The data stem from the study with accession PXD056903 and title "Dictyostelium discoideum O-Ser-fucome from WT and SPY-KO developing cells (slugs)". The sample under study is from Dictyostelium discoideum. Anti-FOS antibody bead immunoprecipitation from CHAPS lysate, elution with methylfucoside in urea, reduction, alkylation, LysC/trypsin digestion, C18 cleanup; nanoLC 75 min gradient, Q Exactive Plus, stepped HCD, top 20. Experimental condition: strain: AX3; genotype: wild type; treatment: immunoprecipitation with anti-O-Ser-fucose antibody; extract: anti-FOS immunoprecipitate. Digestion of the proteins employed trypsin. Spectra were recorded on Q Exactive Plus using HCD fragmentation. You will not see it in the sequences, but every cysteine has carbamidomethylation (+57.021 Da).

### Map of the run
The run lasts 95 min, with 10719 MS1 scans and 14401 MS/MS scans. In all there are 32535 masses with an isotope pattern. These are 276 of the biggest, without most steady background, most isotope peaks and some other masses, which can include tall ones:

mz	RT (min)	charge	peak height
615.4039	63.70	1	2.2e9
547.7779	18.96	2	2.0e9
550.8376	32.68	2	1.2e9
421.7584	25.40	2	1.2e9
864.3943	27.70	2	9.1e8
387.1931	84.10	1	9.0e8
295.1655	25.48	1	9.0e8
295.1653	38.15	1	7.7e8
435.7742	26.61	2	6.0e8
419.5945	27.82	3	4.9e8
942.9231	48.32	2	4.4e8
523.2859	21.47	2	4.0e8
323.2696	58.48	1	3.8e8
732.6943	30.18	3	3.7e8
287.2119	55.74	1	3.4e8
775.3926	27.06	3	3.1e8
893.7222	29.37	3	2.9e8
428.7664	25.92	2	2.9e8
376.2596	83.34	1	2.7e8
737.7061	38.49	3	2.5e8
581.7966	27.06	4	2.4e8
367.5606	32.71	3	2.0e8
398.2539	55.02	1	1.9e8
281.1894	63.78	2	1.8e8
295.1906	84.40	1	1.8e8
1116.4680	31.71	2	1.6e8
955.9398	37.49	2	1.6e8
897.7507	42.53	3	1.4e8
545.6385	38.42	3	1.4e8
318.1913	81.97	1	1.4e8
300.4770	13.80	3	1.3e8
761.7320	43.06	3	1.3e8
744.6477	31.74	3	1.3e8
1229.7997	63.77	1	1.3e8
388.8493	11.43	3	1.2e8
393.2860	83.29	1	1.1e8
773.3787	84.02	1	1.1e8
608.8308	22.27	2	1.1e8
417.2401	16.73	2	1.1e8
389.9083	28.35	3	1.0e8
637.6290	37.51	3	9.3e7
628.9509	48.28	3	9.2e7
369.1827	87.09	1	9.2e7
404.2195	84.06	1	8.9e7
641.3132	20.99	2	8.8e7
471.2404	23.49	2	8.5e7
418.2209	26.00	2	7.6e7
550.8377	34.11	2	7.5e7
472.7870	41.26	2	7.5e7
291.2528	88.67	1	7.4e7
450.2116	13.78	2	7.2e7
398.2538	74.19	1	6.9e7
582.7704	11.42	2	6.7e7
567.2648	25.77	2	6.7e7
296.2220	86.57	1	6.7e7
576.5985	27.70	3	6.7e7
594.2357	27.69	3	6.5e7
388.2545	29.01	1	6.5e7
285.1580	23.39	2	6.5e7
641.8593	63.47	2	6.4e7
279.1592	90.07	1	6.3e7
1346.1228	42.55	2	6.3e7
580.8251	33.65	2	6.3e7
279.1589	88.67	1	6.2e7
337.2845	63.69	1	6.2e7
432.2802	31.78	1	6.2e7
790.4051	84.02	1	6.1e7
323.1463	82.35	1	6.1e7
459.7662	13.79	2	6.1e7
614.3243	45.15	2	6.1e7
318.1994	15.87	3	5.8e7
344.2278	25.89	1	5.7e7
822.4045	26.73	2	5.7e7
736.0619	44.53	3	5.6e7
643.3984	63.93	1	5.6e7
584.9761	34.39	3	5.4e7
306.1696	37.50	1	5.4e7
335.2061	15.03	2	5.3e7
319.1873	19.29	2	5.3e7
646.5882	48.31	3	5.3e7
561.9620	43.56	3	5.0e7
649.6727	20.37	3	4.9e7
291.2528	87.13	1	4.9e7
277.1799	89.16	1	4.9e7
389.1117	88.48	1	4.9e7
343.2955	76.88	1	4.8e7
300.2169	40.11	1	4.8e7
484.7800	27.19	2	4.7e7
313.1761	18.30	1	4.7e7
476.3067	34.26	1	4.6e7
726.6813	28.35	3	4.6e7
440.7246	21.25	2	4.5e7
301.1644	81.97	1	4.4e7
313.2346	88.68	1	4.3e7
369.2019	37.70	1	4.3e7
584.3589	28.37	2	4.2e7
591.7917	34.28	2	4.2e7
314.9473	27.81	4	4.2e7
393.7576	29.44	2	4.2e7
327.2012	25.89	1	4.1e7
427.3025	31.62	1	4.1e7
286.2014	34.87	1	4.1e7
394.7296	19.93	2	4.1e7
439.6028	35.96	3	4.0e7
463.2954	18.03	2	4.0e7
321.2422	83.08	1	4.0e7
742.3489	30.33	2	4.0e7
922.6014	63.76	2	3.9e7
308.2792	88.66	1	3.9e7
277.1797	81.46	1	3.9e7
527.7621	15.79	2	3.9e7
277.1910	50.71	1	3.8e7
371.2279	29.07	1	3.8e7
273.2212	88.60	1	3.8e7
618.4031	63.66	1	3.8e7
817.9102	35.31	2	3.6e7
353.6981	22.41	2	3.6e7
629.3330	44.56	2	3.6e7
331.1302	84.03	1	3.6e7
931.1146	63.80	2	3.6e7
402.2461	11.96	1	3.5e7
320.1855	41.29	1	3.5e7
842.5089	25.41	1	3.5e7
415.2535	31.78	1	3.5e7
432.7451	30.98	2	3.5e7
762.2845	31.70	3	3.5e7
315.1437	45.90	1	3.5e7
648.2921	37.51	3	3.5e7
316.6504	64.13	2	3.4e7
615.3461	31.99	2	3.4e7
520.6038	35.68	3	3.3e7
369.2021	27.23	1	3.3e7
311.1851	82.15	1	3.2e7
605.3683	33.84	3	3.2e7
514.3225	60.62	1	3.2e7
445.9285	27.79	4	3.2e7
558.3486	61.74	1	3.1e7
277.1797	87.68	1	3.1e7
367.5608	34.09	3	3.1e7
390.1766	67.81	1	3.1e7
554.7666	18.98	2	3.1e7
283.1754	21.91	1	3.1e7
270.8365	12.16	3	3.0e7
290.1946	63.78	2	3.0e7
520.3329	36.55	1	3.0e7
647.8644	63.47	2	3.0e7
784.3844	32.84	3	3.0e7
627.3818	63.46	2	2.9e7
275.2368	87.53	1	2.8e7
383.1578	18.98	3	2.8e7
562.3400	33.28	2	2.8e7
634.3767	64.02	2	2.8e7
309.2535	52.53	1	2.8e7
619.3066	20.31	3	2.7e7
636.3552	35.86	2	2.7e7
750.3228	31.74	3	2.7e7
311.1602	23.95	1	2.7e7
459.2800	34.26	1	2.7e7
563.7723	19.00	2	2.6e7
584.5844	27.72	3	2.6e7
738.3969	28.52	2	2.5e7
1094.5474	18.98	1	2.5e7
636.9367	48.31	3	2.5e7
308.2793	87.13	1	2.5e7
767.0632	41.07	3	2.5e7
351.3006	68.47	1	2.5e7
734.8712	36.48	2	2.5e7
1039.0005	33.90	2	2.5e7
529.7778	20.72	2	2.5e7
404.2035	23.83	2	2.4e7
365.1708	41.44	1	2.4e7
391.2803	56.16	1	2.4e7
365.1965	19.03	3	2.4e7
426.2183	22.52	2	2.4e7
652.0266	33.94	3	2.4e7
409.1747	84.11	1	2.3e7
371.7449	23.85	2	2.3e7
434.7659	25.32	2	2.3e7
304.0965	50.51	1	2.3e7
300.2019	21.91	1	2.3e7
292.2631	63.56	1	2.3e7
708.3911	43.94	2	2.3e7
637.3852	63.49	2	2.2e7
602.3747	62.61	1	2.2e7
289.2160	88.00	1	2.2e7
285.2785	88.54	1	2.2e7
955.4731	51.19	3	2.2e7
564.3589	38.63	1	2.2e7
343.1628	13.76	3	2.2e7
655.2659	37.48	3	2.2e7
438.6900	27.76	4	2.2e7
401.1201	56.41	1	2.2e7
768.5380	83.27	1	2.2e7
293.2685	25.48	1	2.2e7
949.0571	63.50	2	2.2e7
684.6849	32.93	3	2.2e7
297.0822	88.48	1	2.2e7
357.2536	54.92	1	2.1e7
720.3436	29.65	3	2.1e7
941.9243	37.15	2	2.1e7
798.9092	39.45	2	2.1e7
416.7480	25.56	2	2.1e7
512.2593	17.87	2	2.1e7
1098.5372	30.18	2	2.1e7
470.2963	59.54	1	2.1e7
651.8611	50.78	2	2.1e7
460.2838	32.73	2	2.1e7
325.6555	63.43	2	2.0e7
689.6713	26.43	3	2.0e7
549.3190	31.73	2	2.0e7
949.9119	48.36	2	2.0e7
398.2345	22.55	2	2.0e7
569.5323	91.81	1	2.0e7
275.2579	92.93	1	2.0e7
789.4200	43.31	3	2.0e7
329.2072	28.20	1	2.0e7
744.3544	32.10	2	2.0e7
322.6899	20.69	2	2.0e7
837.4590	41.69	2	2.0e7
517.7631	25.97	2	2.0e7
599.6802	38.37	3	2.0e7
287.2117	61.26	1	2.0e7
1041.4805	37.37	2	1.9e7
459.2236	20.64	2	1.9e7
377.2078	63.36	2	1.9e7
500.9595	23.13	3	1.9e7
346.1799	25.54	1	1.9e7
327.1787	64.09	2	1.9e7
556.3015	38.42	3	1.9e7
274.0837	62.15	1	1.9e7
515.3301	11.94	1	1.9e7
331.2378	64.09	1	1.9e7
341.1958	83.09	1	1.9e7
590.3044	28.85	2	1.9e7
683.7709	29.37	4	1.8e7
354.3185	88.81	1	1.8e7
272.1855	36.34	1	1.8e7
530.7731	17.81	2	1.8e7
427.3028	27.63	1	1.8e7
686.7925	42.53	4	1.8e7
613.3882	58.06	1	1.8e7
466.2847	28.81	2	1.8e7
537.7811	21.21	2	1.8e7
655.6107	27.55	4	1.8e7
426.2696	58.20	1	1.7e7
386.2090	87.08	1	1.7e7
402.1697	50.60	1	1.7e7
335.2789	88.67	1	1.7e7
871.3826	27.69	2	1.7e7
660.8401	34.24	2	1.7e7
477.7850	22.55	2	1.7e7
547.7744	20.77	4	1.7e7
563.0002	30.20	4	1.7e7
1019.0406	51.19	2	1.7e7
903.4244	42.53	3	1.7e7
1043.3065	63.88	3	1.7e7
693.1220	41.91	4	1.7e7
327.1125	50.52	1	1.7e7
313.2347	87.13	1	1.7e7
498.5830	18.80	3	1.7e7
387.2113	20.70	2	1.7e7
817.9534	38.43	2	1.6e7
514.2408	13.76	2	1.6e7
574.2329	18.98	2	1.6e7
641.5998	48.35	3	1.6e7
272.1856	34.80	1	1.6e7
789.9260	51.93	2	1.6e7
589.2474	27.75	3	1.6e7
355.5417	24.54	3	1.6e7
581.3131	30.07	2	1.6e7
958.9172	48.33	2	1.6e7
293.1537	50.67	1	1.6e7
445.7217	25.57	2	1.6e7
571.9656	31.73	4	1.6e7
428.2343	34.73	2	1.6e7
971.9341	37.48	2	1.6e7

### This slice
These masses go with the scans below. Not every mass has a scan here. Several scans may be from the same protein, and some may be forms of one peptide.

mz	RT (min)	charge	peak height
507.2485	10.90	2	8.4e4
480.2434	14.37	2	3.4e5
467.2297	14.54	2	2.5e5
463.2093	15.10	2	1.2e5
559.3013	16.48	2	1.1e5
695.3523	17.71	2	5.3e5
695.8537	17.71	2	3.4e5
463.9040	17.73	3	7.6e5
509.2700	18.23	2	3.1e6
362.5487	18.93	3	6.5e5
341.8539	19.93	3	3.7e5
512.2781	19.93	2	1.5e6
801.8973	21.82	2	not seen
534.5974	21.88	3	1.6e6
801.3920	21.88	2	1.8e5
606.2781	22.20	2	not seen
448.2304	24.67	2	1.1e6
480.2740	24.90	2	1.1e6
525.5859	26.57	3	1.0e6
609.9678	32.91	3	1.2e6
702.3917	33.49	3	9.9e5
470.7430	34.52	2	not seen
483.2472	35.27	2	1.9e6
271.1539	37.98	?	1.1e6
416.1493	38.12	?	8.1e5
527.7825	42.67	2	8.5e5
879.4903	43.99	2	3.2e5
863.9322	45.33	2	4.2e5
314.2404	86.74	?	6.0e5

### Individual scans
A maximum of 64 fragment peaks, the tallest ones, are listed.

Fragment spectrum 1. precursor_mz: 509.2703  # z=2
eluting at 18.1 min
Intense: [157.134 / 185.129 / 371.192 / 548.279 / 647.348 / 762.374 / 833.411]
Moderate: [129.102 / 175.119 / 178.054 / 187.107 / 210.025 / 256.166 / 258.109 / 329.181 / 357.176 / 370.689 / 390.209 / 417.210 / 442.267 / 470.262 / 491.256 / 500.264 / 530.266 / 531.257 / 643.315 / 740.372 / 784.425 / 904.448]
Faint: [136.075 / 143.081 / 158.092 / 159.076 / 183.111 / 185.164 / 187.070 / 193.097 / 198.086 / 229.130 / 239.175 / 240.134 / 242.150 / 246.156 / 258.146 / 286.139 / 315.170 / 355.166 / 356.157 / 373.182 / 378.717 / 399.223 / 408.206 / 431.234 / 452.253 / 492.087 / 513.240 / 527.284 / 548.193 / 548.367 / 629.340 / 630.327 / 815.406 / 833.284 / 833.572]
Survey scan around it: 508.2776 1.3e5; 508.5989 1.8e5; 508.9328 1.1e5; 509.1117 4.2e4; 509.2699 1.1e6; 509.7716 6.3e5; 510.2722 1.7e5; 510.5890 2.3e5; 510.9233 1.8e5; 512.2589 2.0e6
What each peak is: 548.279 (y6), 833.411 (y9), 185.129 (b2), 157.134 (a2), 647.348 (y7), 762.374 (y8), 371.192 (b4), 904.448 (y10), 470.262 (b5), 491.256 (y5), 175.119 (y1), 258.109 (internal-AAD), 390.209 (y4), 256.166 (b3), 442.267 (a5), 500.264 (parent-H2O++), 357.176 (internal-AADV), 417.210 (y9++), 530.266 (y6-H2O), 531.257 (y6-NH3), 159.076 (internal-GT), 158.092 (y1-NH3), 286.139 (internal-ADV), 187.070 (internal-AD), 815.406 (y9-H2O), 527.284 (b6), 143.081 (internal-AA), 246.156 (y2), 258.146 (internal-VGT), 629.340 (y7-H2O), 315.170 (y7-H2O++), 229.130 (y2-NH3), 408.206 (y9-H2O++), 630.327 (y7-NH3), 452.253 (b5-H2O), 240.134 (internal-VGT-H2O), 373.182 (y4-NH3)
What it could be:
1. LAADVGTGSAR (0.99)
From: Mitochondrial substrate carrier family protein ancA (ancA, O97470)

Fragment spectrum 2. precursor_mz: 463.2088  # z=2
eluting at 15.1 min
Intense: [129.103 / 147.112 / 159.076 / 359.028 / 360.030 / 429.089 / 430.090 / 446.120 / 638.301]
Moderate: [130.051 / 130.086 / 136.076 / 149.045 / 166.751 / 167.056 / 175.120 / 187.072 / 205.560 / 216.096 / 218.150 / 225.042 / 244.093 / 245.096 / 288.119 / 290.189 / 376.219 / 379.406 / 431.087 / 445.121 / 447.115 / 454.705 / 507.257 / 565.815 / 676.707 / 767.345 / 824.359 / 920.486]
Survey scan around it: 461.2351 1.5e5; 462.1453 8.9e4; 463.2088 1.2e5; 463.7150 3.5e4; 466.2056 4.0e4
What each peak is: 129.103 (y1-H2O), 159.076 (b2), 147.112 (y1), 638.301 (y6), 767.345 (y7), 218.150 (y2), 130.086 (y1-NH3), 507.257 (y5), 454.705 (parent-NH3++), 824.359 (y8), 288.119 (b3), 376.219 (y4)
What it could be:
1. TGEMMGTAK (0.99)
From: Uncharacterized protein (DDB_G0280051, Q54VG7)

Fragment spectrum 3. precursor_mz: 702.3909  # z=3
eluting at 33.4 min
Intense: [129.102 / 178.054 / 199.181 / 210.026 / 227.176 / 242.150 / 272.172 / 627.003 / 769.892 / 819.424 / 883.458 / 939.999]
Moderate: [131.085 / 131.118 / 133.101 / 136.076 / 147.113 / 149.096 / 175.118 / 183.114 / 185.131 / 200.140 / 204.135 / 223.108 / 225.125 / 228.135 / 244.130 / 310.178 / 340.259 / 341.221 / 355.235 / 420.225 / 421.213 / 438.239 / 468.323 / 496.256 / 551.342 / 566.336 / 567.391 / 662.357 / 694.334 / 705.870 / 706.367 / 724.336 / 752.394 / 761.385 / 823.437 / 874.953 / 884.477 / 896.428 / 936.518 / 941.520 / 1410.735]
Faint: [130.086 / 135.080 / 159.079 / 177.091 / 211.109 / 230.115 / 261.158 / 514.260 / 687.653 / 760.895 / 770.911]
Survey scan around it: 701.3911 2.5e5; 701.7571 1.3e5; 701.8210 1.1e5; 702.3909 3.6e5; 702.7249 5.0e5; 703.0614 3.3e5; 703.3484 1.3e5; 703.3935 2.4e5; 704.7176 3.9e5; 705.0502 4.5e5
What each peak is: 199.181 (a2), 227.176 (b2), 939.999 (y17++), 242.150 (internal-LQ), 819.424 (y15++), 769.892 (y14++), 883.458 (y16++), 627.003 (y17+++), 129.102 (y1-H2O), 823.437 (y7), 706.367 (y13++ isotope), 228.135 (internal-QV), 752.394 (y6), 136.076 (immonium Y), 761.385 (y14-NH3++), 200.140 (internal-QV-CO), 147.113 (y1), 936.518 (y8), 340.259 (b3), 662.357 (y12++), 468.323 (b4), 705.870 (y13++), 874.953 (y16-NH3++), 421.213 (y3-NH3), 341.221 (internal-LQV), 1410.735 (y13), 310.178 (y2), 566.336 (y4), 567.391 (b5), 420.225 (y3-H2O), 355.235 (internal-LLQ), 244.130 (internal-DK), 438.239 (y3), 185.131 (internal-IA), 760.895 (y14-H2O++), 211.109 (y3-NH3++), 130.086 (y1-NH3), 230.115 (internal-TQ)
What it could be:
1. LLLQVQSASTQIAADKQYK (0.99)
From: Mitochondrial substrate carrier family protein ancA (ancA, O97470)

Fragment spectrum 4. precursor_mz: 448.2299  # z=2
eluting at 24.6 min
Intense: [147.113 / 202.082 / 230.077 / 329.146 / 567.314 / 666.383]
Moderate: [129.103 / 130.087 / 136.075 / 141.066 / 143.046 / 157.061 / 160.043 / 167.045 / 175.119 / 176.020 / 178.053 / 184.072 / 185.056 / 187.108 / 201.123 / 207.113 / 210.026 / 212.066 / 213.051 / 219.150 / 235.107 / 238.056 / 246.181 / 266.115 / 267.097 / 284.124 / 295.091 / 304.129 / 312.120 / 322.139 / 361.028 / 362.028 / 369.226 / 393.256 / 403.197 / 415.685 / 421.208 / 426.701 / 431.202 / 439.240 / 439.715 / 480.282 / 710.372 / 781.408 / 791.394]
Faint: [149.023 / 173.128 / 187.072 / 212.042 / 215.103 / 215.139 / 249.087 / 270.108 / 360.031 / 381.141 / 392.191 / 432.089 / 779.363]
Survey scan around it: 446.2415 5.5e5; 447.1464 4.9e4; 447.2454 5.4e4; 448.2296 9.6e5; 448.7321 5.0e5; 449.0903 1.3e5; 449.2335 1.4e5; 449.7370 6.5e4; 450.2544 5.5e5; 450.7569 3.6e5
What each peak is: 567.314 (y5), 230.077 (b2), 666.383 (y6), 147.113 (y1), 202.082 (a2), 329.146 (b3), 129.103 (y1-H2O), 480.282 (y4), 304.129 (internal-SSF-H2O), 130.087 (y1-NH3), 246.181 (y2), 781.408 (y7), 322.139 (internal-SSF), 439.715 (parent-NH3++), 187.108 (internal-VS), 235.107 (internal-SF), 213.051 (b2-NH3), 421.208 (internal-VSSF), 312.120 (b3-NH3), 212.066 (b2-H2O), 207.113 (internal-SF-CO), 215.103 (internal-DV)
What it could be:
1. NDVSSFVK (0.99)
From: Mitochondrial substrate carrier family protein ancA (ancA, O97470)

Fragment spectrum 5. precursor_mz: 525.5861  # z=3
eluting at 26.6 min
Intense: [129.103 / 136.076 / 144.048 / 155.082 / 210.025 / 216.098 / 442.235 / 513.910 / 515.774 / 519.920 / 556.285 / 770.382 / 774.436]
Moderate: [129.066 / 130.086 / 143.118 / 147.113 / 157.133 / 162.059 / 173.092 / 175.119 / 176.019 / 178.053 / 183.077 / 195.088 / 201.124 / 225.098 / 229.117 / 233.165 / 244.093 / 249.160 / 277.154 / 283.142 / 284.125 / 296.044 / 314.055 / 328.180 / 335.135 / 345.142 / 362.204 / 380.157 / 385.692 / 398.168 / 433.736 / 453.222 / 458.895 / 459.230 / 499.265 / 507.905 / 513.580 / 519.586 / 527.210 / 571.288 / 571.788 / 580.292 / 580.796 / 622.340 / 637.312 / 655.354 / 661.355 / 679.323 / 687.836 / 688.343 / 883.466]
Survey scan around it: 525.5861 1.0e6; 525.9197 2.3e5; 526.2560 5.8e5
What each peak is: 515.774 (y9++), 129.103 (y1-H2O), 770.382 (y7), 556.285 (y5), 442.235 (y8++), 519.920 (parent-H2O+++ isotope), 519.586 (parent-H2O+++), 147.113 (y1), 637.312 (y11++), 183.077 (b2-H2O), 362.204 (y3), 385.692 (y7++), 527.210 (b5-H2O), 655.354 (y6), 688.343 (y12++ isotope), 173.092 (a2), 883.466 (y8), 687.836 (y12++), 580.796 (y10++ isotope), 580.292 (y10++), 130.086 (y1-NH3), 459.230 (y12+++ isotope), 458.895 (y12+++), 345.142 (internal-TNE), 398.168 (b4-H2O), 571.288 (y10-H2O++), 679.323 (y12-NH3++), 284.125 (b3-H2O), 328.180 (y6++), 499.265 (y4)
What it could be:
1. EATNEFLDVGHSQK (0.99)
From: Cytochrome b5 B (cyb5B, Q86L22)

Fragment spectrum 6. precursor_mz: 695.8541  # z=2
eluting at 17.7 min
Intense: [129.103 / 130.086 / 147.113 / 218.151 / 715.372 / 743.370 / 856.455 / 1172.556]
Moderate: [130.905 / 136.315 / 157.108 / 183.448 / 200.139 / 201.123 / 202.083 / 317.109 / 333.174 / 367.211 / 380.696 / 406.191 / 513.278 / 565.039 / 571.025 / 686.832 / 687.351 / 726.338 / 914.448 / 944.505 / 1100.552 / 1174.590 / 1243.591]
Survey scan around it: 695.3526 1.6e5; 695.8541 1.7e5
What each peak is: 1172.556 (b10), 743.370 (b6), 129.103 (y1-H2O), 218.151 (y2), 147.113 (y1), 130.086 (y1-NH3), 856.455 (b7), 715.372 (a6), 317.109 (internal-SND), 1243.591 (b11), 333.174 (y3), 513.278 (b4), 726.338 (b6-NH3), 367.211 (b3-NH3), 200.139 (y2-H2O), 202.083 (internal-SN), 201.123 (y2-NH3)
What it could be:
1. RLNETEISNDAK with an M+1 precursor (0.99)
From: Uncharacterized protein (DDB_G0280051, Q54VG7)

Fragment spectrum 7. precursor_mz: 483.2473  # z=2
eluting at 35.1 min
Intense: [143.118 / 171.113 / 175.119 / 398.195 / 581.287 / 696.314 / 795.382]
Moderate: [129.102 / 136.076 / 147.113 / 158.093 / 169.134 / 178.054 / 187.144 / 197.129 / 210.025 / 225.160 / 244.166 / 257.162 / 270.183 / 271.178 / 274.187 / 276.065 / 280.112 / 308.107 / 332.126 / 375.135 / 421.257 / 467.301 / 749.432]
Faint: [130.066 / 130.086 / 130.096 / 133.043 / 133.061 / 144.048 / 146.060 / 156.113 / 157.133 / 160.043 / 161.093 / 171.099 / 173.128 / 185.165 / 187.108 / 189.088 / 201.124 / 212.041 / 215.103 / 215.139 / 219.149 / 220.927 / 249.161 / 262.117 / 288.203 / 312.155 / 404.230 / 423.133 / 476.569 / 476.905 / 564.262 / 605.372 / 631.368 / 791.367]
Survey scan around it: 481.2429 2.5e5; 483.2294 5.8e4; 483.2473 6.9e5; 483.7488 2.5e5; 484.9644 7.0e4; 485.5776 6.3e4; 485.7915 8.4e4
What each peak is: 143.118 (a2), 795.382 (y6), 696.314 (y5), 581.287 (y4), 171.113 (b2), 175.119 (y1), 398.195 (y6++), 270.183 (b3), 421.257 (y3), 276.065 (internal-DC), 158.093 (y1-NH3), 274.187 (y2), 257.162 (y2-NH3), 308.107 (internal-CF), 280.112 (internal-CF-CO), 375.135 (internal-VDC), 133.043 (immonium C(cam)), 215.103 (internal-VD), 187.108 (internal-VD-CO), 423.133 (internal-DCF), 564.262 (y4-NH3), 404.230 (y3-NH3)
What it could be:
1. GIVDCFVR (0.99)
From: Mitochondrial substrate carrier family protein ancA (ancA, O97470)

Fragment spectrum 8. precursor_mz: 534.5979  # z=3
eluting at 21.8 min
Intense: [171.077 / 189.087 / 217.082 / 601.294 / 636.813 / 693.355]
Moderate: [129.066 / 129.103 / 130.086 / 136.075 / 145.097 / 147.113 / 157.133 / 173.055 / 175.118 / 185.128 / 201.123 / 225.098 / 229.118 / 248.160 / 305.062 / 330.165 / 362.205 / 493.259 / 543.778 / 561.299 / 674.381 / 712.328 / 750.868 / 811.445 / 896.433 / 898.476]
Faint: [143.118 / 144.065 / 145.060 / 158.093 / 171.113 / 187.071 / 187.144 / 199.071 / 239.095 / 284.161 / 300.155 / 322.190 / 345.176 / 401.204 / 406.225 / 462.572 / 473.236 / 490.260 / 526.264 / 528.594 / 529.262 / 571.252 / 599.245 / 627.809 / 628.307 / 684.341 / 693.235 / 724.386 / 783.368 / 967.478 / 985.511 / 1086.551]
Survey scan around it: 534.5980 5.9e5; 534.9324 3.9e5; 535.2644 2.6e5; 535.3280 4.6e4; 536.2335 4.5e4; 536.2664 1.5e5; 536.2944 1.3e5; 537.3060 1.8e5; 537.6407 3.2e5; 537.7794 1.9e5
What each peak is: 636.813 (y12++), 693.355 (y13++), 217.082 (b2), 189.087 (a2), 601.294 (y11++), 129.103 (y1-H2O), 561.299 (y5), 201.123 (internal-DI-CO), 330.165 (b3), 147.113 (y1), 543.778 (y10++), 750.868 (y14++), 130.086 (y1-NH3), 674.381 (y6), 811.445 (y7), 225.098 (internal-SH), 248.160 (y2), 157.133 (internal-IA-CO), 185.128 (internal-IA), 362.205 (y3), 898.476 (y8), 229.118 (internal-DI), 493.259 (y9++), 462.572 (y13+++), 300.155 (internal-DIA), 473.236 (y4-NH3), 406.225 (y7++), 628.307 (y12-NH3++), 199.071 (b2-H2O), 345.176 (y3-NH3), 985.511 (y9), 187.071 (internal-AD), 627.809 (y12-H2O++), 401.204 (b4), 528.594 (parent-H2O+++), 1086.551 (y10), 490.260 (y4), 322.190 (internal-HLA)
What it could be:
1. TDIADTSSHLAQNTK (0.99)
From: Uncharacterized protein (DDB_G0280051, Q54VG7)

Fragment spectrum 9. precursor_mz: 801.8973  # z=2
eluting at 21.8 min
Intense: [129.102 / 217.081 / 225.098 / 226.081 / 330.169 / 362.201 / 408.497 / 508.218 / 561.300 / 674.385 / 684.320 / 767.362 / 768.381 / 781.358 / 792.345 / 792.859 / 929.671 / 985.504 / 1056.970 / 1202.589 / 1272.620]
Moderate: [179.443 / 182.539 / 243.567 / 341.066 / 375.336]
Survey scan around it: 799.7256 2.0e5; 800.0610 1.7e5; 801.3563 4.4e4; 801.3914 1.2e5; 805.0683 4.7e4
What each peak is: 217.081 (b2), 561.300 (y5), 330.169 (b3), 1272.620 (y12), 225.098 (internal-SH), 362.201 (y3), 985.504 (y9), 674.385 (y6), 129.102 (y1-H2O)
What it could be:
1. TDIADTSSHLAQNTK with an M+1 precursor (0.90)
From: Uncharacterized protein (DDB_G0280051, Q54VG7)

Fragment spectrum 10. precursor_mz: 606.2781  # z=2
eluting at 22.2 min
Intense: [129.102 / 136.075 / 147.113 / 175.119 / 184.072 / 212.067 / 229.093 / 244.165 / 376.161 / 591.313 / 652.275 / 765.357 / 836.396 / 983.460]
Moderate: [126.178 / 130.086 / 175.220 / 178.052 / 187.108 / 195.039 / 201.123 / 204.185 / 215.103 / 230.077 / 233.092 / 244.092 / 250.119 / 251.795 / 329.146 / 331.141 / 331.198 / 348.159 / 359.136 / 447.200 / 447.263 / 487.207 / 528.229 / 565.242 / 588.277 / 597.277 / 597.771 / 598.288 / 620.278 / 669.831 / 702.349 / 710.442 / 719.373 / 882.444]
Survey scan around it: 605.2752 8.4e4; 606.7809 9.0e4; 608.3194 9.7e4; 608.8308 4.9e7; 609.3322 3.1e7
What each peak is: 229.093 (b2), 836.396 (y8), 652.275 (y6), 129.102 (y1-H2O), 765.357 (y7), 376.161 (b3), 983.460 (y9), 212.067 (b2-NH3), 147.113 (y1), 597.277 (parent-H2O++), 597.771 (parent-NH3++), 565.242 (y5), 447.200 (b4), 130.086 (y1-NH3), 359.136 (b3-NH3), 201.123 (internal-LS)
What it could be:
1. NNFALSCNGSK (0.99)
From: ATP citrate synthase (DDB_G0278341, Q54YA2)

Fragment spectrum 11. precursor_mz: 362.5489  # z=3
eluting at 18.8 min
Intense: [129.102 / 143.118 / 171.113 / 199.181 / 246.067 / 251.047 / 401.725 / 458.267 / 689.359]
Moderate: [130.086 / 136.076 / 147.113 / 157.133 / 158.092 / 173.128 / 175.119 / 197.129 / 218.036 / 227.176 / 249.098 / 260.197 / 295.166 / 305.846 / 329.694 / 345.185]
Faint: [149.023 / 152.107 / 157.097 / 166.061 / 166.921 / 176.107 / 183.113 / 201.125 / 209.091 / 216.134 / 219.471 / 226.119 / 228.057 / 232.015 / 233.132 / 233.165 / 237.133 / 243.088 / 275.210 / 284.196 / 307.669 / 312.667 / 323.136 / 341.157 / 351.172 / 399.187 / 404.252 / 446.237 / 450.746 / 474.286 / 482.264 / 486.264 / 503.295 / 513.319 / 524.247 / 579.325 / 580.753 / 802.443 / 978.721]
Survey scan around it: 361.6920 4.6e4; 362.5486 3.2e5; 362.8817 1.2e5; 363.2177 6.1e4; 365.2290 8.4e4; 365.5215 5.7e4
What each peak is: 143.118 (a2), 458.267 (y8++), 689.359 (y6), 199.181 (internal-IL-CO), 129.102 (y1-H2O), 171.113 (b2), 401.725 (y7++), 345.185 (y6++), 130.086 (y1-NH3), 147.113 (y1), 227.176 (internal-IL), 305.846 (y8+++), 284.196 (b3), 802.443 (y7), 503.295 (y4), 275.210 (y2), 486.264 (y4-NH3), 307.669 (y5-H2O++)
What it could be:
1. GILLGENNKK (0.99)
From: Mitochondrial substrate carrier family protein ancA (ancA, O97470)

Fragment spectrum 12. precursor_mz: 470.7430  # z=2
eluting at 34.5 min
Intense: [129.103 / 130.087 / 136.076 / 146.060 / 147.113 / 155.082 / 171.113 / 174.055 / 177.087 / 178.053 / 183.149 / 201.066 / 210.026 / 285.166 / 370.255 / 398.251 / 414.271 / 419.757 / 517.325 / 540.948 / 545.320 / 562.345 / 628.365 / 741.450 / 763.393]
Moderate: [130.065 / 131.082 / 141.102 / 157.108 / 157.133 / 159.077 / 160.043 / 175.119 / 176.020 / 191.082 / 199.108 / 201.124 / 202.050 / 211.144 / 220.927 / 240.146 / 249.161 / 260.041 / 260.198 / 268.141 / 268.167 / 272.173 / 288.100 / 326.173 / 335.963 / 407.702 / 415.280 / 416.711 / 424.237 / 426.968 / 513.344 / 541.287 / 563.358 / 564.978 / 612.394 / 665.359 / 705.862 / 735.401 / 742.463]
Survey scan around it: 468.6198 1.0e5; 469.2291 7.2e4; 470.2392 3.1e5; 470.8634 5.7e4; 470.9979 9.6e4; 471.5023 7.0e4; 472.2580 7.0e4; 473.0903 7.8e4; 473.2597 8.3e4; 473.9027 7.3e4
What each peak is: none made
What it could be: not identified

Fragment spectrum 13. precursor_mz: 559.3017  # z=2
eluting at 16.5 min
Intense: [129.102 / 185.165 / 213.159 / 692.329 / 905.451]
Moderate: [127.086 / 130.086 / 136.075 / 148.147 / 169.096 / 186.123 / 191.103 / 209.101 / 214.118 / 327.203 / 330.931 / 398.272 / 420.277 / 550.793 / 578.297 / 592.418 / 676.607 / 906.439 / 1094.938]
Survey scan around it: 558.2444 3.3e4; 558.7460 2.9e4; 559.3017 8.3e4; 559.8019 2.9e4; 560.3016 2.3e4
What each peak is: 905.451 (y8), 692.329 (y6), 185.165 (a2), 213.159 (b2), 327.203 (b3), 214.118 (internal-VN), 578.297 (y5), 550.793 (parent-NH3++), 186.123 (internal-VN-CO)
What it could be:
1. IVNVNSSTQR (0.90)
From: Eukaryotic translation initiation factor 3 subunit M (eif3m, Q54KZ8)

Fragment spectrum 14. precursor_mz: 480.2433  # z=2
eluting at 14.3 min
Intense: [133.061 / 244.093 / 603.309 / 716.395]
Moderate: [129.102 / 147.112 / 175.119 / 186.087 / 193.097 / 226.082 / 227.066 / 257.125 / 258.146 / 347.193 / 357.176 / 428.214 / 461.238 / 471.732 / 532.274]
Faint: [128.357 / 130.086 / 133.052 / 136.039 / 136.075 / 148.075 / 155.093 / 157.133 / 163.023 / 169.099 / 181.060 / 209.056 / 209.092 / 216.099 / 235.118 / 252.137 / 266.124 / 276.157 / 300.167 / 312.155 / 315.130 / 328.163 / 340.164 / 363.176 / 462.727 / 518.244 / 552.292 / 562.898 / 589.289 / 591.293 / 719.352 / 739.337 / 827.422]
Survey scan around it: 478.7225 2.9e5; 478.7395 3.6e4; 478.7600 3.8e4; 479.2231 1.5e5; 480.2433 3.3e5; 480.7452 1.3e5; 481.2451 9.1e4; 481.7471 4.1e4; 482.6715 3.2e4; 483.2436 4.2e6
What each peak is: 244.093 (b2), 603.309 (y6), 716.395 (y7), 532.274 (y5), 227.066 (b2-NH3), 129.102 (y1-H2O), 357.176 (b3), 147.112 (y1), 461.238 (y4), 226.082 (b2-H2O), 257.125 (internal-AAN), 347.193 (y3), 186.087 (internal-AN), 471.732 (parent-NH3++), 258.146 (y2-H2O), 428.214 (b4), 276.157 (y2), 130.086 (y1-NH3), 328.163 (internal-AANA), 827.422 (y8-NH3), 216.099 (a2), 315.130 (internal-NAE)
What it could be:
1. DQLAANAEK (0.99)
From: Uncharacterized protein (DDB_G0280051, Q54VG7)

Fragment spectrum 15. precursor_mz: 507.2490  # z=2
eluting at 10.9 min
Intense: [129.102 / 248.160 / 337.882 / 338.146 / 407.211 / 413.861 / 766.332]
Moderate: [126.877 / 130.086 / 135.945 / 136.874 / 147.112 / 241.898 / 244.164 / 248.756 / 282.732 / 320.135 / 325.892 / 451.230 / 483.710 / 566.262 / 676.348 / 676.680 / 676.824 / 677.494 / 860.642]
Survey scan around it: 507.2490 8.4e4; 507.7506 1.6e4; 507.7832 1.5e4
What each peak is: 248.160 (y2), 338.146 (b3), 129.102 (y1-H2O), 766.332 (b7), 407.211 (y7++), 147.112 (y1), 320.135 (b3-H2O), 676.348 (y6), 451.230 (b4), 130.086 (y1-NH3)
What it could be:
1. AEHLAEDTK (0.90)
From: Uncharacterized protein (DDB_G0280051, Q54VG7)

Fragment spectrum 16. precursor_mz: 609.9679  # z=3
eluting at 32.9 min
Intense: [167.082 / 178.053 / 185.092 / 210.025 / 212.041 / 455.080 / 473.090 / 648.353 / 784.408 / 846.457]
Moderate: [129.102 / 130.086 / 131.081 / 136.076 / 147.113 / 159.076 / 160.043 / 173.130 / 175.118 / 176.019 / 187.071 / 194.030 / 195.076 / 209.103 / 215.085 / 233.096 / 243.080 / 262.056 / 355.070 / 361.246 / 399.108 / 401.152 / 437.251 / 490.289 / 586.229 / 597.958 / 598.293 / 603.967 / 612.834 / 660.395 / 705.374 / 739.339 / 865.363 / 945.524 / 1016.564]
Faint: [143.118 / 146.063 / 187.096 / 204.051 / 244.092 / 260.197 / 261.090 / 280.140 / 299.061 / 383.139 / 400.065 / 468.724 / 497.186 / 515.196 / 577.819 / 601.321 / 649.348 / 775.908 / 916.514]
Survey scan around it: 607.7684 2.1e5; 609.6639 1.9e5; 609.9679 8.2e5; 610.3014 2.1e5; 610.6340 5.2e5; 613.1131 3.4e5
What each peak is: 784.408 (y16++), 846.457 (y8), 648.353 (y13++), 129.102 (y1-H2O), 233.096 (a2), 705.374 (y14++), 660.395 (y6), 243.080 (b2-H2O), 147.113 (y1), 945.524 (y9), 612.834 (y12++), 603.967 (parent-H2O+++), 586.229 (b6-H2O), 130.086 (y1-NH3), 490.289 (y4), 1016.564 (y10), 401.152 (b4-H2O), 865.363 (b9-H2O), 361.246 (y3), 260.197 (y2), 280.140 (internal-AAH), 515.196 (b5-H2O), 261.090 (b2), 244.092 (internal-GEG)
What it could be:
1. EMGTNAAHAVGEGIETLK (0.99)
From: Uncharacterized protein (DDB_G0280051, Q54VG7)

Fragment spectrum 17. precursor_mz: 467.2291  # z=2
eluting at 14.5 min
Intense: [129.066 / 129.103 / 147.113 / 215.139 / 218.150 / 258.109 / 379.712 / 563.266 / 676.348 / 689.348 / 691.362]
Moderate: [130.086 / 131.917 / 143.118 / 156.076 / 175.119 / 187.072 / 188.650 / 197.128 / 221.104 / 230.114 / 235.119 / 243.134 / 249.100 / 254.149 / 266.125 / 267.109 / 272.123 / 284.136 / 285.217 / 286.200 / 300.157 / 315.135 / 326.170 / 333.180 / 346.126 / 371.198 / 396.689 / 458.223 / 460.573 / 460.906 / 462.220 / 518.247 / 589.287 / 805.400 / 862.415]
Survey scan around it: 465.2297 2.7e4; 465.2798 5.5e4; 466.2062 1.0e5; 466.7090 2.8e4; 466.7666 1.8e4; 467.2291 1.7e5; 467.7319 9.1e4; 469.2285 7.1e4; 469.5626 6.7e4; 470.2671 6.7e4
What each peak is: 563.266 (y5), 129.103 (y1-H2O), 676.348 (y6), 258.109 (b3), 129.066 (b2), 147.113 (y1), 218.150 (y2), 215.139 (internal-LT), 862.415 (y8), 187.072 (internal-GE), 333.180 (y3), 462.220 (y4), 197.128 (internal-LT-H2O), 243.134 (internal-EL), 458.223 (parent-H2O++), 230.114 (a3), 346.126 (internal-TED), 805.400 (y7), 130.086 (y1-NH3), 300.157 (internal-GEL), 371.198 (b4)
What it could be:
1. AGELTEDAK (0.99)
From: Uncharacterized protein (DDB_G0280051, Q54VG7)

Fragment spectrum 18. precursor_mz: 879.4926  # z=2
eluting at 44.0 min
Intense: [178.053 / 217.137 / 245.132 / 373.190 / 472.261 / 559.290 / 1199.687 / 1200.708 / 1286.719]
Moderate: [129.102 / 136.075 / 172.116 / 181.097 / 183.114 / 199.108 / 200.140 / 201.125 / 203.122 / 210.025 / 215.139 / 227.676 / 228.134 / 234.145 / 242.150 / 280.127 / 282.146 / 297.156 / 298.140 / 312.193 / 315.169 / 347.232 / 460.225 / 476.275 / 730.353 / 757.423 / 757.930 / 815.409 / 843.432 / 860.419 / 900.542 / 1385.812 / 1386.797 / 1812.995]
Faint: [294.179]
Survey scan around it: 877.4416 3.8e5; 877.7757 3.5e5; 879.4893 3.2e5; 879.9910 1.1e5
What each peak is: 1199.687 (y11), 373.190 (b3), 1286.719 (y12), 217.137 (a2), 559.290 (b5), 472.261 (b4), 245.132 (b2), 900.542 (y8), 228.134 (internal-QV), 129.102 (y1-H2O), 234.145 (y2), 312.193 (internal-PTL), 242.150 (internal-IQ), 181.097 (internal-PT-H2O), 476.275 (y4), 757.930 (y14++ isotope), 757.423 (y14++), 200.140 (internal-QV-CO), 199.108 (internal-PT), 183.114 (internal-LS-H2O), 297.156 (internal-QVS-H2O), 315.169 (internal-QVS), 215.139 (internal-TL), 347.232 (y3), 201.125 (internal-LS)
What it could be:
1. MIQVSPTTPTLIELSK (0.99)
From: ATP citrate synthase (DDB_G0278341, Q54YA2)

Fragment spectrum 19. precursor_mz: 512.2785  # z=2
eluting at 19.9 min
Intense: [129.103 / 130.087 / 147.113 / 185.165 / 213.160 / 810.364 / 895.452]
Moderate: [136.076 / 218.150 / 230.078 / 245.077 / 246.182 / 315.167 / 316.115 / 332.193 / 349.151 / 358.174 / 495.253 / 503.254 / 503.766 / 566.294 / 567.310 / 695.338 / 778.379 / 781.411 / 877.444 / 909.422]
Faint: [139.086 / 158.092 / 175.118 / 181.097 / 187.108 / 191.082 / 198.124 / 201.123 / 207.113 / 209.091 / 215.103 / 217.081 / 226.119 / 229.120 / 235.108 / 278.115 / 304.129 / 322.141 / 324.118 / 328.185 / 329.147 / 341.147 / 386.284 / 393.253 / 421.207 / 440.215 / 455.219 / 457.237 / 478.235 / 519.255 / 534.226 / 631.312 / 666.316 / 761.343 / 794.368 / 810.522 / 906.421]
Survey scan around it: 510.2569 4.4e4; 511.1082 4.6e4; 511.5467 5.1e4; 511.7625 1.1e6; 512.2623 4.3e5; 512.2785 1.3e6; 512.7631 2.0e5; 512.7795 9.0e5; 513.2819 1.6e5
Against scan 4, this peptide measures about 128.10 Da heavier. The peaks in common include scan 4's y1, y2, y5 and y7. Moved by the same mass: scan 4's b2 to 358.174 (b3 here), b3 to 457.237 (b4 here).
What each peak is: 129.103 (y1-H2O), 147.113 (y1), 895.452 (y8), 130.087 (y1-NH3), 503.766 (parent-NH3++), 246.182 (y2), 781.411 (y7), 567.310 (y5), 778.379 (b7), 877.444 (b8), 358.174 (b3), 304.129 (internal-SSF-H2O), 329.147 (internal-NDV), 341.147 (b3-NH3), 393.253 (y3), 226.119 (b2-NH3), 457.237 (b4), 322.141 (internal-SSF), 440.215 (b4-NH3), 631.312 (b6), 421.207 (internal-VSSF), 761.343 (b7-NH3), 229.120 (b4++)
What it could be:
1. KNDVSSFVK (0.99)
From: Mitochondrial substrate carrier family protein ancA (ancA, O97470)

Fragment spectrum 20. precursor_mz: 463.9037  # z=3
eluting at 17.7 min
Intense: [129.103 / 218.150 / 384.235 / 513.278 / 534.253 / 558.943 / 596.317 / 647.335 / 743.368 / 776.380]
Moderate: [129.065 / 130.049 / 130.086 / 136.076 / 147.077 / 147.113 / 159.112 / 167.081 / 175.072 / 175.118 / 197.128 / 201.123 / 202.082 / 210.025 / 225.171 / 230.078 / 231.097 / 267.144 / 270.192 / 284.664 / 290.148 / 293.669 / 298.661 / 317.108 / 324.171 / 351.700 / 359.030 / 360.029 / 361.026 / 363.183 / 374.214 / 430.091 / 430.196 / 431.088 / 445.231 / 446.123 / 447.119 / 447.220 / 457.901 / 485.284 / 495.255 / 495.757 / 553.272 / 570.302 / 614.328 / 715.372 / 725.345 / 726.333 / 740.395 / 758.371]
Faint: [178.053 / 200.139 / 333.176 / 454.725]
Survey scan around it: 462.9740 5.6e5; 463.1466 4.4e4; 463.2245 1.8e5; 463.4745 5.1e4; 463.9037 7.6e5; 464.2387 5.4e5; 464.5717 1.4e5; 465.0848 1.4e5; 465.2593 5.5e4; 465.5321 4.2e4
What each peak is: 534.253 (y5), 743.368 (b6), 647.335 (y6), 513.278 (b4), 129.103 (y1-H2O), 384.235 (b3), 218.150 (y2), 596.317 (b5-H2O), 776.380 (y7), 614.328 (b5), 317.108 (internal-SND), 298.661 (b5-H2O++), 363.183 (b6-H2O++), 147.113 (y1), 324.171 (y6++), 485.284 (a4), 130.086 (y1-NH3), 715.372 (a6), 447.220 (y4), 457.901 (parent-H2O+++), 201.123 (y2-NH3), 202.082 (internal-SN), 270.192 (b2), 758.371 (y7-H2O), 430.196 (y4-NH3), 230.078 (internal-ND), 231.097 (internal-ET), 200.139 (y2-H2O), 333.176 (y3)
What it could be:
1. RLNETEISNDAK (0.99)
From: Uncharacterized protein (DDB_G0280051, Q54VG7)

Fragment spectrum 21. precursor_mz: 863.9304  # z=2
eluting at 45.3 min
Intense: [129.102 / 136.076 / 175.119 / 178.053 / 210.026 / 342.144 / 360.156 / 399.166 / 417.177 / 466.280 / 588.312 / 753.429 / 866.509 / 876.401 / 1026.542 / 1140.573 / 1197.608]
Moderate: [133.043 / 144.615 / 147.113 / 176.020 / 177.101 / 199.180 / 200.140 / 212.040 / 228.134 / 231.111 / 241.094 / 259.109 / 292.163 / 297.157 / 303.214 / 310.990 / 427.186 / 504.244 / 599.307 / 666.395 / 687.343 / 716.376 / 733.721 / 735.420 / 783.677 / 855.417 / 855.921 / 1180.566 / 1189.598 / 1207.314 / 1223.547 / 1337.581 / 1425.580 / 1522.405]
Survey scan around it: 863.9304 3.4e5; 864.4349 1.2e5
What each peak is: 342.144 (b3-H2O), 175.119 (y1), 399.166 (b4-H2O), 753.429 (y6), 1197.608 (y10), 136.076 (immonium Y), 417.177 (b4), 360.156 (b3), 1026.542 (y8), 866.509 (y7), 1140.573 (y9), 466.280 (y3), 599.307 (y10++), 666.395 (y5), 231.111 (a2), 259.109 (b2), 855.921 (parent-NH3++ isotope), 303.214 (y2), 292.163 (internal-YK), 228.134 (internal-GLG), 241.094 (b2-H2O), 735.420 (y6-H2O), 855.417 (parent-NH3++), 133.043 (immonium C(cam))
What it could be:
1. [Gln->pyro-Glu]-QFTGLGNCISSIYKR (0.99)
From: Mitochondrial substrate carrier family protein ancA (ancA, O97470)

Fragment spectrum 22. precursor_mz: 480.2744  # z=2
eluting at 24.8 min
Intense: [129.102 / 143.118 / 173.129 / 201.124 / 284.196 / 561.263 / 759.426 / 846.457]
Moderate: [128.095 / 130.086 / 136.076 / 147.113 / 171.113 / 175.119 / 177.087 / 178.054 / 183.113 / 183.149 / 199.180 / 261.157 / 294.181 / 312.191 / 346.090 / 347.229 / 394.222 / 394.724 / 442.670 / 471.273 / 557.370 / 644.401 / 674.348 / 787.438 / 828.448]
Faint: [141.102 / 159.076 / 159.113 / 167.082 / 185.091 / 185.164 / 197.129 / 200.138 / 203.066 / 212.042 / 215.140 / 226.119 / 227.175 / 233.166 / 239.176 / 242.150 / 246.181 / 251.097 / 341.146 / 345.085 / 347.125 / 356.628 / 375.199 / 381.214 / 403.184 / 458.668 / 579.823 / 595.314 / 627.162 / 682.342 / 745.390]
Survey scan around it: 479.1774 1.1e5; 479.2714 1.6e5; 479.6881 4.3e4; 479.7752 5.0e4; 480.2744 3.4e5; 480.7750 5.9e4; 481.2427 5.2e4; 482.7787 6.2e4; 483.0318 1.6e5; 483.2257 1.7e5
What each peak is: 129.102 (y1-H2O), 143.118 (a2), 561.263 (y5), 284.196 (b3), 147.113 (y1), 674.348 (y6), 171.113 (b2), 130.086 (y1-NH3), 394.724 (y7++ isotope), 394.222 (y7++), 787.438 (y7), 261.157 (y2), 375.199 (y3)
What it could be:
1. GILLGENNK with an M+2 precursor (0.99)
From: Mitochondrial substrate carrier family protein ancA (ancA, O97470)

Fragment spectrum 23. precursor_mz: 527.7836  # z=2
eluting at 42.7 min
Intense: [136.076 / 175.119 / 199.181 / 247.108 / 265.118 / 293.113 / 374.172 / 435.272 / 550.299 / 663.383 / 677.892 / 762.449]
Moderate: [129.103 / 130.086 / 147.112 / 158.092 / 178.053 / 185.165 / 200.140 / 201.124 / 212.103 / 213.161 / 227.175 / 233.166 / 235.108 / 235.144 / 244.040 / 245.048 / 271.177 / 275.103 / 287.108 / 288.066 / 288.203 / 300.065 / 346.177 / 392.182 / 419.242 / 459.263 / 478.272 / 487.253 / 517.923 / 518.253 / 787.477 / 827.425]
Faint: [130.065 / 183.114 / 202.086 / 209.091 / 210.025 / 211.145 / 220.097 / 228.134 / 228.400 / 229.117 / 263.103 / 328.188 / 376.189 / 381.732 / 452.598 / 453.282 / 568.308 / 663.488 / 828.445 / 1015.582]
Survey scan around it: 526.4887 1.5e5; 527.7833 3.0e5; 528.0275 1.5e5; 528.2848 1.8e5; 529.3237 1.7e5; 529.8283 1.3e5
What each peak is: 663.383 (y5), 550.299 (y4), 265.118 (a2), 762.449 (y6), 435.272 (y3), 136.076 (immonium Y), 175.119 (y1), 293.113 (b2), 374.172 (b3-H2O), 185.165 (internal-VI-CO), 275.103 (b2-H2O), 288.203 (y2), 487.253 (b4-H2O), 392.182 (b3), 235.108 (internal-DF-CO), 213.161 (internal-VI), 158.092 (y1-NH3), 271.177 (y2-NH3), 201.124 (internal-ID-CO), 229.117 (internal-ID), 328.188 (internal-VID), 381.732 (y6++), 263.103 (internal-DF), 376.189 (internal-IDF)
What it could be:
1. EYVIDFIR (0.99)
From: ATP citrate synthase (DDB_G0278341, Q54YA2)

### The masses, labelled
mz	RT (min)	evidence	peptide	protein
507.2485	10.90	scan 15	AEHLAEDTK	Uncharacterized protein (Q54VG7)
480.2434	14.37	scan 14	DQLAANAEK	Uncharacterized protein (Q54VG7)
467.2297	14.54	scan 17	AGELTEDAK	Uncharacterized protein (Q54VG7)
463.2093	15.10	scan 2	TGEMMGTAK	Uncharacterized protein (Q54VG7)
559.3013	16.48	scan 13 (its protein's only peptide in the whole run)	IVNVNSSTQR	eif3m (rests on one peptide)
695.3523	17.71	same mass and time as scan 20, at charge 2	RLNETEISNDAK	Uncharacterized protein (Q54VG7)
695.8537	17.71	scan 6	RLNETEISNDAK with an M+1 precursor	Uncharacterized protein (Q54VG7)
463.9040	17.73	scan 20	RLNETEISNDAK	Uncharacterized protein (Q54VG7)
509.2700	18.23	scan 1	LAADVGTGSAR	ancA
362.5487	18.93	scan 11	GILLGENNKK	ancA
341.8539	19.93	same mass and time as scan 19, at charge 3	KNDVSSFVK	ancA
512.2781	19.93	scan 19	KNDVSSFVK	ancA
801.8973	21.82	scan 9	TDIADTSSHLAQNTK with an M+1 precursor	Uncharacterized protein (Q54VG7)
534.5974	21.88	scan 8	TDIADTSSHLAQNTK	Uncharacterized protein (Q54VG7)
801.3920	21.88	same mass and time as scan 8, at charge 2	TDIADTSSHLAQNTK	Uncharacterized protein (Q54VG7)
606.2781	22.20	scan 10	NNFALSCNGSK	ATP citrate synthase (Q54YA2)
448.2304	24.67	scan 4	NDVSSFVK	ancA
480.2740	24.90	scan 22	GILLGENNK with an M+2 precursor	ancA
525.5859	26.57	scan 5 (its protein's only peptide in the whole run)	EATNEFLDVGHSQK	cyb5B (rests on one peptide)
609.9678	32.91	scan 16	EMGTNAAHAVGEGIETLK	Uncharacterized protein (Q54VG7)
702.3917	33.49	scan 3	LLLQVQSASTQIAADKQYK	ancA
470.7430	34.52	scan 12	not assigned	-
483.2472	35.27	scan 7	GIVDCFVR	ancA
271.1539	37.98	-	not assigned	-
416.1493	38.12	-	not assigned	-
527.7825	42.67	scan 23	EYVIDFIR	ATP citrate synthase (Q54YA2)
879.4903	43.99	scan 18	MIQVSPTTPTLIELSK	ATP citrate synthase (Q54YA2)
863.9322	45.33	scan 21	[Gln->pyro-Glu]-QFTGLGNCISSIYKR	ancA
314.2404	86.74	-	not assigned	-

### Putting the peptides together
- Scans 1, 3, 4, 7, 11, 19, 21 and 22: 8 peptides of Mitochondrial substrate carrier family protein ancA (ancA, O97470). These scans cover residues 6-14, 38-64, 144-169 and 202-211 of its 309 residues.
- Scans 2, 6, 8, 9, 14, 15, 16, 17 and 20: 7 peptides of Uncharacterized protein (DDB_G0280051, Q54VG7). These scans cover residues 25-36, 40-54, 88-105, 108-116, 166-174, 188-196 and 240-248 of its 319 residues.
- Scans 10, 18 and 23: 3 peptides of ATP citrate synthase (DDB_G0278341, Q54YA2). These scans cover residues 17-27, 32-47 and 179-186 of its 450 residues.